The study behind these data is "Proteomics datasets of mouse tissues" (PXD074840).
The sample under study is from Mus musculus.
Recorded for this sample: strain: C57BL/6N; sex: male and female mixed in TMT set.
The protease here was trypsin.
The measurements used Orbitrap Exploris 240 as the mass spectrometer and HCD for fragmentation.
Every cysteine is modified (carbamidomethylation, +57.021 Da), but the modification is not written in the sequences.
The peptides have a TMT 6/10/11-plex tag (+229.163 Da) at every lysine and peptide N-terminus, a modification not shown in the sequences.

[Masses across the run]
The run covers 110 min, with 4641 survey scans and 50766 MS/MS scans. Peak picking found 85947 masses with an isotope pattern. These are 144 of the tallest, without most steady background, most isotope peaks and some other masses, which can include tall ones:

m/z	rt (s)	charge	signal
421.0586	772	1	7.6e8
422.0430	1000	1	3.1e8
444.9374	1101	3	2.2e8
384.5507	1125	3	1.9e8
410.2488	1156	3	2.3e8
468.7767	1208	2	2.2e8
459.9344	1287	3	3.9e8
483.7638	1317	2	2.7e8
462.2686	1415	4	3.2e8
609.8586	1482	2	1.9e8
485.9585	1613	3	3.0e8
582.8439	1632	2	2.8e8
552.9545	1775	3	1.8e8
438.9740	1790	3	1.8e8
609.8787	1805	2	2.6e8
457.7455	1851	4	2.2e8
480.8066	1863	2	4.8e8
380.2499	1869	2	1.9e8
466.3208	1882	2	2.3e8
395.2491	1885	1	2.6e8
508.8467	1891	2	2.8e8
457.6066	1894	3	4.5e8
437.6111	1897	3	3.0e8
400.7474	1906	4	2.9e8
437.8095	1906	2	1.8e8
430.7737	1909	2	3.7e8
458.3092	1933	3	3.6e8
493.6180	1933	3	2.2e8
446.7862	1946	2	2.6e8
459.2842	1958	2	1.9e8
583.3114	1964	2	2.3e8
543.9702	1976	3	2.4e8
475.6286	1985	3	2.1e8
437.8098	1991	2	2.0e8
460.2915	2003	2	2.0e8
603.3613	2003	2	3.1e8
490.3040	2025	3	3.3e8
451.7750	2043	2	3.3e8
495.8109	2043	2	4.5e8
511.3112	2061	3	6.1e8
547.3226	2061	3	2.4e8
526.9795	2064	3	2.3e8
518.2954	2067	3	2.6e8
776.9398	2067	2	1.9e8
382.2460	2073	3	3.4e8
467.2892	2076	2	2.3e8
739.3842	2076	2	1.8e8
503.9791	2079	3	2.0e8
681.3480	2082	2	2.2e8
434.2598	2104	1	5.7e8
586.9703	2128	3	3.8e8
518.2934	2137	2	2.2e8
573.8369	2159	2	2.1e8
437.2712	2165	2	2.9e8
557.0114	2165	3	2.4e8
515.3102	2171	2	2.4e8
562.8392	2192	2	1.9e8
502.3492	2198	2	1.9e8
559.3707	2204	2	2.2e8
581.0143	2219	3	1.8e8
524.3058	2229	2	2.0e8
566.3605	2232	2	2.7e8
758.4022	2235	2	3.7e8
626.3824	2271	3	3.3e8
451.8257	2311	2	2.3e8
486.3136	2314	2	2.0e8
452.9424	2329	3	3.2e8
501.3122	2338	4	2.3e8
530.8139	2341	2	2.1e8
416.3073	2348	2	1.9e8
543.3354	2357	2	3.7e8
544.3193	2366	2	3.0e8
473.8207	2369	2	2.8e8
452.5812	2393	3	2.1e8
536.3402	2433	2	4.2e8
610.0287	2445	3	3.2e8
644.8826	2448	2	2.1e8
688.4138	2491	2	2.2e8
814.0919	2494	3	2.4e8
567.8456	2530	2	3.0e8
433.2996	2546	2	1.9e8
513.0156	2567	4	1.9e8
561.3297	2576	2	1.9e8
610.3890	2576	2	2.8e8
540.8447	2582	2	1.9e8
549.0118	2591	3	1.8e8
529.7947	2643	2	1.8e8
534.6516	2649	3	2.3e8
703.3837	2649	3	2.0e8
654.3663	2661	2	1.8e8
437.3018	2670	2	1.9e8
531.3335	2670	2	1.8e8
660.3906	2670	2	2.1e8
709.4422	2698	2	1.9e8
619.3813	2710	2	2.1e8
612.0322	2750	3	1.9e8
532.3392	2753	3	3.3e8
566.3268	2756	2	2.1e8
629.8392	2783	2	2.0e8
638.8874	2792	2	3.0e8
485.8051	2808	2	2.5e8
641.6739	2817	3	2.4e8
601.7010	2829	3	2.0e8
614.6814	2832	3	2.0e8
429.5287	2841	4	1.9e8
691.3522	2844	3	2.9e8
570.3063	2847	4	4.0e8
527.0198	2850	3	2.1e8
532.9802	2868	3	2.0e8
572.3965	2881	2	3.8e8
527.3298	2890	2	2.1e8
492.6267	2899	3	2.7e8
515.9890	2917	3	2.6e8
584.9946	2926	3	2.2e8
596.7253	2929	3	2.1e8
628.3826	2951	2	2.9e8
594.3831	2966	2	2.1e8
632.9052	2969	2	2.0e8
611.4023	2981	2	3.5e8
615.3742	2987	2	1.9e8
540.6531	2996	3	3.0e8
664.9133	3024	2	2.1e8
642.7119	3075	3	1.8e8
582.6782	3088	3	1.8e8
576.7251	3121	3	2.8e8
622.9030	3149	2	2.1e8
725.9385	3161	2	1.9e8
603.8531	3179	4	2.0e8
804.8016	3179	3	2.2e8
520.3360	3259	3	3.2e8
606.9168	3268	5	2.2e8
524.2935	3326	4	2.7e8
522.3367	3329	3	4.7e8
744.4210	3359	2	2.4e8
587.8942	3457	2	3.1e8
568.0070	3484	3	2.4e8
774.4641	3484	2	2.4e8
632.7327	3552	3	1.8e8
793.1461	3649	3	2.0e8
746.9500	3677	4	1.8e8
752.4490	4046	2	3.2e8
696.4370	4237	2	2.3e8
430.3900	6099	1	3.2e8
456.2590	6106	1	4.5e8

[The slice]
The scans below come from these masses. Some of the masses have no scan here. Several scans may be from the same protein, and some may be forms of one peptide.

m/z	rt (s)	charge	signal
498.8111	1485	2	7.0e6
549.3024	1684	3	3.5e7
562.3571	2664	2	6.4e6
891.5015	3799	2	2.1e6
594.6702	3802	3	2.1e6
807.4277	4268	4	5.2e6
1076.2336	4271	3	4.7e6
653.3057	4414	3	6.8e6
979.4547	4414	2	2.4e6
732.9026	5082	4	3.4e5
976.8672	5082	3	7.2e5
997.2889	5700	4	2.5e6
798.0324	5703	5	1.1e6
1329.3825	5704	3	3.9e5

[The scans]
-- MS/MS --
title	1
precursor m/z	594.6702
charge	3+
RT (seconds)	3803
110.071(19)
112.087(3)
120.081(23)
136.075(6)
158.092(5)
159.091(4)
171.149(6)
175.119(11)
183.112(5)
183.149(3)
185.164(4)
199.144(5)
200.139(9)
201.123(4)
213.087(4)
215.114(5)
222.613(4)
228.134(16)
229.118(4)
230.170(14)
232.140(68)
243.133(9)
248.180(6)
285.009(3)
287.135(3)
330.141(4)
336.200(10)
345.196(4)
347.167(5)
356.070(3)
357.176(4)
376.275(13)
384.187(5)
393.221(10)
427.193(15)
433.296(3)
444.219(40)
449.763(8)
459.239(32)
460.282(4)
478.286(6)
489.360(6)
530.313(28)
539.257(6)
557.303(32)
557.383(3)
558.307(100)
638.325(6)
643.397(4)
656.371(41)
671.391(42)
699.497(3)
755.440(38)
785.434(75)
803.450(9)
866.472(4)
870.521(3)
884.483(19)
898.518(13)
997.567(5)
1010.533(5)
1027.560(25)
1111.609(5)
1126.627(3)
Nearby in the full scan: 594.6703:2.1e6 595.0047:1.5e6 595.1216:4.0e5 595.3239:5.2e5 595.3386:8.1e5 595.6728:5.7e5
Top candidate: DNVINLEVVLPDGR
Match probability: 99%
Annotated peaks:
b3+	558.307
b5+	785.434
y2+	232.140
b4+	671.391
y6+	656.371
y4+	444.219
y7+	755.440
b2+	459.239
y5+	557.303
a3+	530.313
b7+	1027.560
y8+	884.483
internal IN	228.134
y4-NH3+	427.193
intact tag	230.170
b6+	898.518
y1+	175.119
internal IN-CO	200.139
internal LE	243.133
internal VV-CO	171.149
y10+	1111.609
b7-NH3+	1010.533
internal VV	199.144
y1-NH3+	158.092
y9+	997.567
y2-NH3+	215.114
y3+	347.167
internal NLE	357.176
b1+	345.196
a4+	643.397
internal EV-CO	201.123
y8-H2O+	866.472
internal EV	229.118
y4++	222.613
internal PD	213.087
y3-NH3+	330.141
a6+	870.521
b8+	1126.627
Imm-R-NH3	112.087

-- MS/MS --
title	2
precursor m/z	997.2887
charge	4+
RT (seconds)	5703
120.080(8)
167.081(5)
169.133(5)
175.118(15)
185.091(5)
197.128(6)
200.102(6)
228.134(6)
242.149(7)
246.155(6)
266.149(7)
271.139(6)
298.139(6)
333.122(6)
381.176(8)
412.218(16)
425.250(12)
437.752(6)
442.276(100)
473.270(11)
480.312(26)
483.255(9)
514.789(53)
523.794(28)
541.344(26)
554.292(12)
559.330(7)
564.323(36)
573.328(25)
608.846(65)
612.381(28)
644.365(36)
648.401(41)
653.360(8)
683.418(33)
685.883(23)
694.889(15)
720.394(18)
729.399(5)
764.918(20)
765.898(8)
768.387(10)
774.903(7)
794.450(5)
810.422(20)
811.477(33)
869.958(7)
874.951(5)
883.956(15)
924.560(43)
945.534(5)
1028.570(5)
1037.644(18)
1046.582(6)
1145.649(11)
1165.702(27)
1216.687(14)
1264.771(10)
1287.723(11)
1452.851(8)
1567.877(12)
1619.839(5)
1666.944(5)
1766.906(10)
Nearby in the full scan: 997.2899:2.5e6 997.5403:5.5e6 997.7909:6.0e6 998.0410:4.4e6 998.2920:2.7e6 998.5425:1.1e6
Top candidate: LHPAPEATVAATCAFPSVQAAVDSTVQILQAAVPVAR
Match probability: 99%
Annotated peaks:
y4+	442.276
b10++	608.846
b8-H2O++	514.789
y9+	924.560
b4+	648.401
b11++	644.365
b9-H2O++	564.323
y7+	683.418
y8+	811.477
y6+	612.381
b8++	523.794
y11+	1165.702
y5+	541.344
b2+	480.312
b9++	573.328
b12-H2O++	685.883
b14++	810.422
y10+	1037.644
internal PSVQ	412.218
b15++	883.956
y1+	175.118
b12++	694.889
b10+	1216.687
y4-NH3+	425.250
y15+	1567.877
internal PSVQAA	554.292
b11+	1287.723
b7++	473.270
b9+	1145.649
y12+	1264.771
b15+	1766.906
internal PSVQA	483.255
Imm-F	120.080
b13-H2O++	765.898
y14+	1452.851
b13++	774.903
internal QI	242.149
internal PAP	266.149
internal QAA	271.139
y2+	246.155
internal VQ	228.134
b6++	437.752
internal VP	197.128
b8+	1046.582
internal ATC	333.122
internal APE	298.139
internal QA	200.102
internal VP-CO	169.133
internal PS	185.091
b15-H2O++	874.951
b14+	1619.839
b7+	945.534
internal PS-H2O	167.081
y8-NH3+	794.450
b8-H2O+	1028.570
y16+	1666.944

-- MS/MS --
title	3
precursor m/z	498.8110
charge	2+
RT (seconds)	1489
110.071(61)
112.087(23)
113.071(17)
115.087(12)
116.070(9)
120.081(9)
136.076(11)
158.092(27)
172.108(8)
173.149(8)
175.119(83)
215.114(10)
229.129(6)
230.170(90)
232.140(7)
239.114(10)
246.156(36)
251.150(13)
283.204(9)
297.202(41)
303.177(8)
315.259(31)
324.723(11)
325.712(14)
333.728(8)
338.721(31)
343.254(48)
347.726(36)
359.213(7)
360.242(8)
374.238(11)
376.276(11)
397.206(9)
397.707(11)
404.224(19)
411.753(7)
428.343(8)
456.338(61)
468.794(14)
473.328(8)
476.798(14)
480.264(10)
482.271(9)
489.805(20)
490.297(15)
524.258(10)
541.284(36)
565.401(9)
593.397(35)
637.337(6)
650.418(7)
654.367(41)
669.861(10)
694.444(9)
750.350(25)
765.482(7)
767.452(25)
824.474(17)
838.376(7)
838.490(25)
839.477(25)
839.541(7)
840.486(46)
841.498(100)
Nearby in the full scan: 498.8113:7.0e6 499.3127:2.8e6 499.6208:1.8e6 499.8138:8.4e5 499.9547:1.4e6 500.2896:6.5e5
Top candidate: LLHTAGR
Match probability: 99%
Annotated peaks:
intact tag	230.170
y1+	175.119
b2+	456.338
Imm-H	110.071
b1+	343.254
y6+	654.367
y5+	541.284
b4++	347.726
b3+	593.397
b4-H2O++	338.721
a1+	315.259
y1-NH3+	158.092
Imm-R-NH3	112.087
parent-H2O++	489.805
y4+	404.224
parent-NH3++	490.297
internal LH	251.150
b5-H2O++	374.238
y2-NH3+	215.114
y5-NH3+	524.258
internal HT	239.114
b4+	694.444
a3+	565.401
y3+	303.177
a2+	428.343
y2+	232.140
b6++	411.753
b5+	765.482
y6-NH3+	637.337

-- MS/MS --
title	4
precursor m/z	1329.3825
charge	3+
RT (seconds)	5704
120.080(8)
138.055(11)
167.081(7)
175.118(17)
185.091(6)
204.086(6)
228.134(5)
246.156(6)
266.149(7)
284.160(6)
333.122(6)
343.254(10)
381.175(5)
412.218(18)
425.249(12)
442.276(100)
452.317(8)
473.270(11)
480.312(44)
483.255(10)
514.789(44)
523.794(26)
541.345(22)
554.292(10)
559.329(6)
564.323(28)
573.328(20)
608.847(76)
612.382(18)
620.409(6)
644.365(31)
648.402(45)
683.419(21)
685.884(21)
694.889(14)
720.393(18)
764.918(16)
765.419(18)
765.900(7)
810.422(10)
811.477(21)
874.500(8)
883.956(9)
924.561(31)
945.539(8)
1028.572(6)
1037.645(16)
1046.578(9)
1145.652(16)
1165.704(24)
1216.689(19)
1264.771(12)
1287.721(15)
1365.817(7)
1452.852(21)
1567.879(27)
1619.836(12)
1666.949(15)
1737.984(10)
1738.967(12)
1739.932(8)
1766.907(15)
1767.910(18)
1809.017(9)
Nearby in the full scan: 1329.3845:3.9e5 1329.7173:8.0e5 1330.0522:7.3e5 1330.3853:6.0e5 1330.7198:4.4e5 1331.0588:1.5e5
The same neutral mass as scan 2, at another charge and at about the same time. The peaks in common include that scan's y8+, y9+, y10+, y11+, y12+, y14+, y15+ and y16+.
Top candidate: LHPAPEATVAATCAFPSVQAAVDSTVQILQAAVPVAR
Match probability: 99%
Annotated peaks:
y4+	442.276
b10++	608.847
b4+	648.402
b2+	480.312
b8-H2O++	514.789
b11++	644.365
y9+	924.561
b9-H2O++	564.323
y15+	1567.879
b8++	523.794
y11+	1165.704
y5+	541.345
y7+	683.419
y8+	811.477
y14+	1452.852
b12-H2O++	685.884
b9++	573.328
b10+	1216.689
internal PSVQ	412.218
b15+ M+1	1767.910
y6+	612.382
y1+	175.118
y10+	1037.645
b9+	1145.652
b15+	1766.907
b11+	1287.721
y16+	1666.949
b12++	694.889
b14+	1619.836
y12+	1264.771
y4-NH3+	425.249
b7++	473.270
b14++	810.422
b1+	343.254
internal PSVQAA	554.292
internal PSVQA	483.255
y17+	1737.984
b15++	883.956
b8+	1046.578
y18+	1809.017
b6+	874.500
Imm-F	120.080
a2+	452.317
b7+	945.539
y13+	1365.817
internal PAP	266.149
internal PS-H2O	167.081
b13-H2O++	765.900
y2+	246.156
internal PS	185.091
internal ATC	333.122
a4+	620.409
b8-H2O+	1028.572
internal PSV	284.160
internal VQ	228.134

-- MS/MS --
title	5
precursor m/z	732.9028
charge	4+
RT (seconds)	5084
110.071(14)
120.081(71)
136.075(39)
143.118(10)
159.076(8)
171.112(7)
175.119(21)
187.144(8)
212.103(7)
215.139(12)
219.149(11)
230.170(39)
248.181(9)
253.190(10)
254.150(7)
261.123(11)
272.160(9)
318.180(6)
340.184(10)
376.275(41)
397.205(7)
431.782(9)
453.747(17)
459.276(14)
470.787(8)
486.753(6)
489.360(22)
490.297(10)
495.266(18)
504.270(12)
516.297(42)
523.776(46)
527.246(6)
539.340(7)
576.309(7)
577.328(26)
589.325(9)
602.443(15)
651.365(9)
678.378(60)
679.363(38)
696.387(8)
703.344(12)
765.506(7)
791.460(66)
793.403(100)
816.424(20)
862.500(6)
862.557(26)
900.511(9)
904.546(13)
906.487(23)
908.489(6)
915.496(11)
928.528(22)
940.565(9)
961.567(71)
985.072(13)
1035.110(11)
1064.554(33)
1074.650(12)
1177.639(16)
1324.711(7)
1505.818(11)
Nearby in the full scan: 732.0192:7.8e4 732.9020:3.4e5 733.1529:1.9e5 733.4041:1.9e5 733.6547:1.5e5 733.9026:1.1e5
Top candidate: SAAGYNLTGLFVGSEGTLGIITSTTLR
Match probability: 99%
Annotated peaks:
b6+	793.403
Imm-F	120.081
y9+	961.567
y7+	791.460
y6+	678.378
b4+	516.297
Imm-Y	136.075
intact tag	230.170
b5+	679.363
b9+	1064.554
y5+	577.328
b7+	906.487
y1+	175.119
b10+	1177.639
b3+	459.276
y8+	904.546
y10+	1074.650
internal LT	215.139
y15+	1505.818
internal GL-CO	143.118
y4+	490.297
internal LTG	272.160
a5+	651.365
internal LT-CO	187.144
internal TG	159.076
internal GL	171.112
b11+	1324.711
internal LTG-H2O	254.150
internal GLF	318.180

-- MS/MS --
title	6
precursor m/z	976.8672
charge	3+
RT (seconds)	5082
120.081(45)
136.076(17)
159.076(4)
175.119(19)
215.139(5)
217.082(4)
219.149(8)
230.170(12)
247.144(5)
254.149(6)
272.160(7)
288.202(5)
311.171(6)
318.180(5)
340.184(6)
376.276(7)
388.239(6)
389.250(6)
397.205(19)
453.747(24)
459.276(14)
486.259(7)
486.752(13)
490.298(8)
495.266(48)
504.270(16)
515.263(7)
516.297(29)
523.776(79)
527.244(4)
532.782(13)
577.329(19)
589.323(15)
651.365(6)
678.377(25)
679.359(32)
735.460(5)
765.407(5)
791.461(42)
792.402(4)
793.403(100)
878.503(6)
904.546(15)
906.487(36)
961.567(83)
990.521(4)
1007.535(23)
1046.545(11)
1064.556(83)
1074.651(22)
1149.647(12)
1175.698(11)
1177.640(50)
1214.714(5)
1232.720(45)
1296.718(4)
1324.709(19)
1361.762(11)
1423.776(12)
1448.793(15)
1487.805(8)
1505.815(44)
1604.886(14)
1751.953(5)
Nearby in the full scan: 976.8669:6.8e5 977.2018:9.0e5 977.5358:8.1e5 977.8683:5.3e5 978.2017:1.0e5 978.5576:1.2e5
Same neutral mass as scan 5, at another charge and at about the same time. The peaks in common include scan 5's y4+, y5+, y6+, y7+, y8+, y9+, y10+ and y15+.
Top candidate: SAAGYNLTGLFVGSEGTLGIITSTTLR
Match probability: 99%
Annotated peaks:
b6+	793.403
y9+	961.567
b9+	1064.556
b10+	1177.640
Imm-F	120.081
y12+	1232.720
y15+	1505.815
y7+	791.461
b7+	906.487
b5+	679.359
b4+	516.297
y6+	678.377
b8+	1007.535
y10+	1074.651
y5+	577.329
b11+	1324.709
y1+	175.119
Imm-Y	136.076
y14+	1448.793
y8+	904.546
y16+	1604.886
b3+	459.276
a10+	1149.647
b12+	1423.776
intact tag	230.170
y13+	1361.762
y11+	1175.698
b9-H2O+	1046.545
y15-H2O+	1487.805
y4+	490.298
internal FV-CO	219.149
internal LTG	272.160
a5+	651.365
y3+	389.250
internal LTG-H2O	254.149
b2+	388.239
internal LT	215.139
y12-H2O+	1214.714
a6+	765.407
internal GLF	318.180
y17+	1751.953
internal FV	247.144
y2+	288.202
a11+	1296.718
internal SE	217.082
internal TG	159.076

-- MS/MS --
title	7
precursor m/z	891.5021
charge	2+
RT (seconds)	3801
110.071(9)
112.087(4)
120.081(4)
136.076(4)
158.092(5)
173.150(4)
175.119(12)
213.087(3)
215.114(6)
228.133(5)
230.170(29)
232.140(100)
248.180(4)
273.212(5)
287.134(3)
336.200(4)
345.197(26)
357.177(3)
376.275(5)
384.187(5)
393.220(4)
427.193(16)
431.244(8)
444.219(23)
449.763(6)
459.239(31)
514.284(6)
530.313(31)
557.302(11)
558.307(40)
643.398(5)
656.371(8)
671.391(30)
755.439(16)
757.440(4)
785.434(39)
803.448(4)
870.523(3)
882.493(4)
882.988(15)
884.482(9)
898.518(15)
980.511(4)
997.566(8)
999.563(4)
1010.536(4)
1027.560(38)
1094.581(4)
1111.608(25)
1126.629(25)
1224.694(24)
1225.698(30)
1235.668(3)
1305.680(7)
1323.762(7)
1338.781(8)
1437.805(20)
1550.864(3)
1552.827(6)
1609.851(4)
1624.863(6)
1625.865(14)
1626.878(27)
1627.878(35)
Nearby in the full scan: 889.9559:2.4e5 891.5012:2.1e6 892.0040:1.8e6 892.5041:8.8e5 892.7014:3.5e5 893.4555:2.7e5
The same neutral mass as scan 1, in a different charge state and at about the same time. Recurring here: that scan's y2+, y4+, y5+, y6+, y7+, y8+, y9+ and y10+.
Top candidate: DNVINLEVVLPDGR
Match probability: 99%
Annotated peaks:
y2+	232.140
b3+	558.307
b5+	785.434
b7+	1027.560
a3+	530.313
b2+	459.239
b9+	1225.698
b4+	671.391
intact tag	230.170
b1+	345.197
b8+	1126.629
y10+	1111.608
y11+	1224.694
y4+	444.219
y13+	1437.805
y4-NH3+	427.193
y7+	755.439
parent-NH3++	882.988
b6+	898.518
y1+	175.119
y5+	557.302
y8+	884.482
y9+	997.566
b10+	1338.781
y6+	656.371
a2+	431.244
y12+	1323.762
y2-NH3+	215.114
y1-NH3+	158.092
a4+	643.398
internal IN	228.133
parent-H2O++	882.493
b7-NH3+	1010.536
y10-NH3+	1094.581
a7+	999.563
Imm-R-NH3	112.087
a5+	757.440
internal NLE	357.177
internal PD	213.087
b12+	1550.864
a6+	870.523

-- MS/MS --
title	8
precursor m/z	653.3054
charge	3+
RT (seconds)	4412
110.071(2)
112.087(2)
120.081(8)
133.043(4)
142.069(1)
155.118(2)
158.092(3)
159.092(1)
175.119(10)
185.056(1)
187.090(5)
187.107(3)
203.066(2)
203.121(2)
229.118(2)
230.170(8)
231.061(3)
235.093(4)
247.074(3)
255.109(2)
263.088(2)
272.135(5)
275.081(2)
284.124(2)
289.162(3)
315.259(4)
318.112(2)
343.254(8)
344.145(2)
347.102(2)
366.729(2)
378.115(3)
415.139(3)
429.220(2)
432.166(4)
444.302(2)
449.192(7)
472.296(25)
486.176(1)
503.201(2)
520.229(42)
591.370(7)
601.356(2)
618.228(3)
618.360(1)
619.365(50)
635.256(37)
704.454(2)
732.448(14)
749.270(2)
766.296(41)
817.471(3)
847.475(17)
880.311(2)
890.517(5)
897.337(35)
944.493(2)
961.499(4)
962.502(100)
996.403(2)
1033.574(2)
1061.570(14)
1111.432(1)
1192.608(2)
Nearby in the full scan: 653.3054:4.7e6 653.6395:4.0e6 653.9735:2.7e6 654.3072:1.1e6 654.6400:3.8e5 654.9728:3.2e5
Top candidate: IEFLDDVMMDACNR
Match probability: 99%
Annotated peaks:
b6+	962.502
b3+	619.365
y4+	520.229
y6+	766.296
y5+	635.256
y7+	897.337
b2+	472.296
b5+	847.475
b7+	1061.570
b4+	732.448
y1+	175.119
intact tag	230.170
b1+	343.254
Imm-F	120.081
a3+	591.370
y3+	449.192
y2-NH3+	272.135
y3-NH3+	432.166
a1+	315.259
Imm-C(cam)	133.043
internal MM-CO	235.093
internal MD	247.074
y2+	289.162
internal DD	231.061
internal MMD	378.115
y5-NH3+	618.228
y1-NH3+	158.092
a7+	1033.574
b6-H2O+	944.493
internal LDD	344.145
y8+	996.403
y4-NH3+	503.201
Imm-R-NH3	112.087
internal LD	229.118
a2+	444.302
y6-NH3+	749.270
internal MDA	318.112
a4+	704.454
b8+	1192.608
internal CN	275.081
internal MM	263.088
b3-H2O+	601.356
internal DAC	347.102
y7-NH3+	880.311
internal DD-CO	203.066
y9+	1111.432

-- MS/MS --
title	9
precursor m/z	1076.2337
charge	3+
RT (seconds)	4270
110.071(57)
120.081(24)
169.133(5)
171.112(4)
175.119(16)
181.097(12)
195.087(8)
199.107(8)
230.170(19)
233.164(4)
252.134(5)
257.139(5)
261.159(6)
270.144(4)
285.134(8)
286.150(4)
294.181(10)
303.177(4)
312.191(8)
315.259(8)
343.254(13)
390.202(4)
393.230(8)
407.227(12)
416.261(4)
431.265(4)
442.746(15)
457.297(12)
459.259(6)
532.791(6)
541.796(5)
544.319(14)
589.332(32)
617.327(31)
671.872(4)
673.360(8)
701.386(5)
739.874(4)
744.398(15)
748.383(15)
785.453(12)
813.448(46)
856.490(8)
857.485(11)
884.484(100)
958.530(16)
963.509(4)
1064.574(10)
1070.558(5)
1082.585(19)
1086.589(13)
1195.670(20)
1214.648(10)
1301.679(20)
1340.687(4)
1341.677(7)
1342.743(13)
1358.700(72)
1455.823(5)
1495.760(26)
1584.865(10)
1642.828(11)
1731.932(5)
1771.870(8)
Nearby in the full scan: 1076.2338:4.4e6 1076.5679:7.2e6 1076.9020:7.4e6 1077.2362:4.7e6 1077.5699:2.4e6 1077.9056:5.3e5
Top candidate: LNCPVAPTLFLEFHGSQQTLAEQLQR
Match probability: 99%
Annotated peaks:
b6+	884.484
y12+	1358.700
Imm-H	110.071
b5+	813.448
a3+	589.332
b3+	617.327
y13+	1495.760
Imm-F	120.081
y11+	1301.679
b9+	1195.670
intact tag	230.170
b8+	1082.585
y1+	175.119
y8+	958.530
y13++	748.383
y6+	744.398
y4+	544.319
b1+	343.254
y9+	1086.589
b10+	1342.743
internal PT-H2O	181.097
b2+	457.297
a5+	785.453
y7+	857.485
y14+	1642.828
y10+	1214.648
b8-H2O+	1064.574
internal PTL-H2O	294.181
b12+	1584.865
internal FH	285.134
internal HG	195.087
a6+	856.490
a1+	315.259
internal PT	199.107
y15+	1771.870
y5+	673.360
internal PTL	312.191
y12-NH3+	1341.677
internal PTLF	459.259
internal LF	261.159
b13+	1731.932
parent-NH3+++	1070.558
b11+	1455.823
internal APT-H2O	252.134
internal FH-CO	257.139
internal PTLFLE	701.386
internal VA	171.112
y3+	416.261
y2+	303.177
internal LF-CO	233.164
internal FLE	390.202
internal APT	270.144
y13-NH3++	739.874
b15++	963.509
y12-H2O+	1340.687
y2-NH3+	286.150

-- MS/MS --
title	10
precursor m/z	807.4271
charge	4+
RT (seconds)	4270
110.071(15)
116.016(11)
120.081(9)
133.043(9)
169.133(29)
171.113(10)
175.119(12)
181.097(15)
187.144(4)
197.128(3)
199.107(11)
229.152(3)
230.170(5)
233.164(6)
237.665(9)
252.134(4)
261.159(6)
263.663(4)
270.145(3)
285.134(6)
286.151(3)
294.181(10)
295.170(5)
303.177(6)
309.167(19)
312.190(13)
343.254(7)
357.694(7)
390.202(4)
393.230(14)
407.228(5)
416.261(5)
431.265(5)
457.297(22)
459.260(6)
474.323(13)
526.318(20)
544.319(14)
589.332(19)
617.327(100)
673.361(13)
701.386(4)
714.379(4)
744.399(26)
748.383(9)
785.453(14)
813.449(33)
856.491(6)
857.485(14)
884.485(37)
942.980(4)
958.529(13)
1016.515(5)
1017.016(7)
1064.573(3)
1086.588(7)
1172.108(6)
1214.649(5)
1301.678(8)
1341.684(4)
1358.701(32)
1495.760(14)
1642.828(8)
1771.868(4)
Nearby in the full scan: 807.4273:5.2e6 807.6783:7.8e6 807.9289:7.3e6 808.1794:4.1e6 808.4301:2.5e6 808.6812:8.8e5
Same neutral mass as scan 9, at another charge and at about the same time. Shared peaks include scan 9's y9+, y10+, y11+, y12+, y13+, y13++, y14+ and y15+.
Top candidate: LNCPVAPTLFLEFHGSQQTLAEQLQR
Match probability: 99%
Annotated peaks:
b3+	617.327
b6+	884.485
b5+	813.449
y12+	1358.701
internal PV-CO	169.133
y6+	744.399
b2+	457.297
a3+	589.332
Imm-H	110.071
internal PT-H2O	181.097
a5+	785.453
y4+	544.319
y13+	1495.760
y7+	857.485
y8+	958.529
internal PTL	312.190
y5+	673.361
y1+	175.119
internal PT	199.107
internal VA	171.113
internal PTL-H2O	294.181
Imm-C(cam)	133.043
y13++	748.383
Imm-F	120.081
y11+	1301.678
y14+	1642.828
y17++ M+1	1017.016
y9+	1086.588
b1+	343.254
internal LF	261.159
internal PTLF	459.260
a6+	856.491
y2+	303.177
internal FH	285.134
y20++	1172.108
internal LF-CO	233.164
y10+	1214.649
intact tag	230.170
y3+	416.261
y17++	1016.515
b4+	714.379
y12-NH3+	1341.684
y15+	1771.868
internal FLE	390.202
internal PTLFLE	701.386
internal APT-H2O	252.134
y16++	942.980
y2-NH3+	286.151
internal PV	197.128
internal APT	270.145
b8-H2O+	1064.573

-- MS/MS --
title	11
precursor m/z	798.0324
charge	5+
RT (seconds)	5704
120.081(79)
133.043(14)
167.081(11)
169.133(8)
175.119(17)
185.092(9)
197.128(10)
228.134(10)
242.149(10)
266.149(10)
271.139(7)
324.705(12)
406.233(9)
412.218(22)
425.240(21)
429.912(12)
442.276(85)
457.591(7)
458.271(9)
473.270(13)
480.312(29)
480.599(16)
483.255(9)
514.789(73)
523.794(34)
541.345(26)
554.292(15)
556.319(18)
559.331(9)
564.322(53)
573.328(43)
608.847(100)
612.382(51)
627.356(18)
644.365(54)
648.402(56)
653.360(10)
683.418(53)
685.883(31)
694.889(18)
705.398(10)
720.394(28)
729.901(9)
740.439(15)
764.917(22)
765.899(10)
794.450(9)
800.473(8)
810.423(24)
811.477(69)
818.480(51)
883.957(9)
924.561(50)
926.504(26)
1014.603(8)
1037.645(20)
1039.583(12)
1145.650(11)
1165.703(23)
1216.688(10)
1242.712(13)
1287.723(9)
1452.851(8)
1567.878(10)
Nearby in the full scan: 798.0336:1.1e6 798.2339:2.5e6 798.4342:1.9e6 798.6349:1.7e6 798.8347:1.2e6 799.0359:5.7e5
The same neutral mass as scan 4, at another charge and at about the same time. Shared peaks include that scan's y6+, y7+, y8+, y9+, y10+, y11+, y14+ and y15+.
Top candidate: LHPAPEATVAATCAFPSVQAAVDSTVQILQAAVPVAR
Match probability: 99%
Annotated peaks:
b10++	608.847
y4+	442.276
Imm-F	120.081
b8-H2O++	514.789
y8+	811.477
b4+	648.402
b11++	644.365
b9-H2O++	564.322
y7+	683.418
y6+	612.382
y9+	924.561
b9++	573.328
b8++	523.794
b12-H2O++	685.883
b2+	480.312
y5+	541.345
b14++	810.423
y11+	1165.703
internal PSVQ	412.218
y10+	1037.645
b12++	694.889
y1+	175.119
internal PSVQAA	554.292
Imm-C(cam)	133.043
b7++	473.270
b4++	324.705
internal PS-H2O	167.081
b9+	1145.650
internal PAP	266.149
internal VP	197.128
internal QI	242.149
internal VQ	228.134
b10+	1216.688
b13-H2O++	765.899
y15+	1567.878
b15++	883.957
y8-NH3+	794.450
b11+	1287.723
internal PS	185.092
internal PSVQA	483.255
internal VP-CO	169.133
y14+	1452.851
internal QAA	271.139
Apparently also in the isolation window: SISTSLPVLDLIDAIAPNAVR (3+, m/z 798.80): y5+ 556.319, y6+ 627.356, b5+ 705.398, y7+ 740.439, b6+ 818.480, y9+ 926.504, b8+ 1014.603, y10+ 1039.583, b10+ 1242.712

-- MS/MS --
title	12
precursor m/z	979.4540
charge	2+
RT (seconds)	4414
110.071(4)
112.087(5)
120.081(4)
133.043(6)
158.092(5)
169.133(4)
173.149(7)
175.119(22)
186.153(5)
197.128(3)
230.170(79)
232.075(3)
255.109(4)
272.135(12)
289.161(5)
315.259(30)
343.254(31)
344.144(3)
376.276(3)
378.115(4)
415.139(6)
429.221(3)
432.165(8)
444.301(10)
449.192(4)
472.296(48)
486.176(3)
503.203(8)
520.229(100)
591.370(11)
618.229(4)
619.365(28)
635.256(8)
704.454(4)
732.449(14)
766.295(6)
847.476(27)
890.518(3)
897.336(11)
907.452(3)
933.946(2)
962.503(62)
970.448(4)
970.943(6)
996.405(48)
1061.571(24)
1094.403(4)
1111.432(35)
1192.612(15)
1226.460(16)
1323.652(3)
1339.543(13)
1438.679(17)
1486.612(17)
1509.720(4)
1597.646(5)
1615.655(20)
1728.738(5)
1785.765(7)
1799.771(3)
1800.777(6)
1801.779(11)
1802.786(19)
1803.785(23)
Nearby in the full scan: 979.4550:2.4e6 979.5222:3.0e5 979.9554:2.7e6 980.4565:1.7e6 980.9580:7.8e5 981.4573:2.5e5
The same neutral mass as scan 8, at another charge and at about the same time. The peaks in common include that scan's y2+, y3+, y4+, y5+, y6+, y7+, y8+ and y9+.
Top candidate: IEFLDDVMMDACNR
Match probability: 99%
Annotated peaks:
y4+	520.229
intact tag	230.170
b6+	962.503
b2+	472.296
y8+	996.405
y9+	1111.432
b1+	343.254
a1+	315.259
b3+	619.365
b5+	847.476
b7+	1061.571
y1+	175.119
y13+	1615.655
b10+	1438.679
y12+	1486.612
y10+	1226.460
b8+	1192.612
b4+	732.449
y11+	1339.543
y2-NH3+	272.135
a3+	591.370
y7+	897.336
a2+	444.301
y5+	635.256
y3-NH3+	432.165
y4-NH3+	503.203
parent-NH3++	970.943
Imm-C(cam)	133.043
y6+	766.295
Imm-R-NH3	112.087
y13-H2O+	1597.646
y2+	289.161
y1-NH3+	158.092
y3+	449.192
internal MMD	378.115
Imm-F	120.081
a4+	704.454
y9-NH3+	1094.403
b11+	1509.720
y5-NH3+	618.229
parent-H2O++	970.448
internal LDD	344.144
internal AC	232.075
b9+	1323.652

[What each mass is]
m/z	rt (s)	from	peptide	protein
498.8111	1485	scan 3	LLHTAGR	Ldhd (or a close relative)
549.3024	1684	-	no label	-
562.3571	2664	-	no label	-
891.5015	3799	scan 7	DNVINLEVVLPDGR	Ldhd
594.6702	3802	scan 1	DNVINLEVVLPDGR	Ldhd
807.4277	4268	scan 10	LNCPVAPTLFLEFHGSQQTLAEQLQR	Ldhd
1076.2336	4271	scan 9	LNCPVAPTLFLEFHGSQQTLAEQLQR	Ldhd
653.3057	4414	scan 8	IEFLDDVMMDACNR	Ldhd
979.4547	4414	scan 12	IEFLDDVMMDACNR	Ldhd
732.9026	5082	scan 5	SAAGYNLTGLFVGSEGTLGIITSTTLR	Ldhd
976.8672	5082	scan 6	SAAGYNLTGLFVGSEGTLGIITSTTLR	Ldhd
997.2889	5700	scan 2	LHPAPEATVAATCAFPSVQAAVDSTVQILQAAVPVAR	Ldhd
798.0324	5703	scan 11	LHPAPEATVAATCAFPSVQAAVDSTVQILQAAVPVAR	Ldhd
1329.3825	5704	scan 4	LHPAPEATVAATCAFPSVQAAVDSTVQILQAAVPVAR	Ldhd

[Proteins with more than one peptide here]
- Scans 1, 2, 3, 4, 5, 6, 7, 8, 9, 10, 11 and 12: 6 peptides of Probable D-lactate dehydrogenase, mitochondrial (Ldhd, Q7TNG8). These scans cover residues 185-205, 212-289 and 293-318 of its 484 residues. 1 of the peptides could also come from a close relative.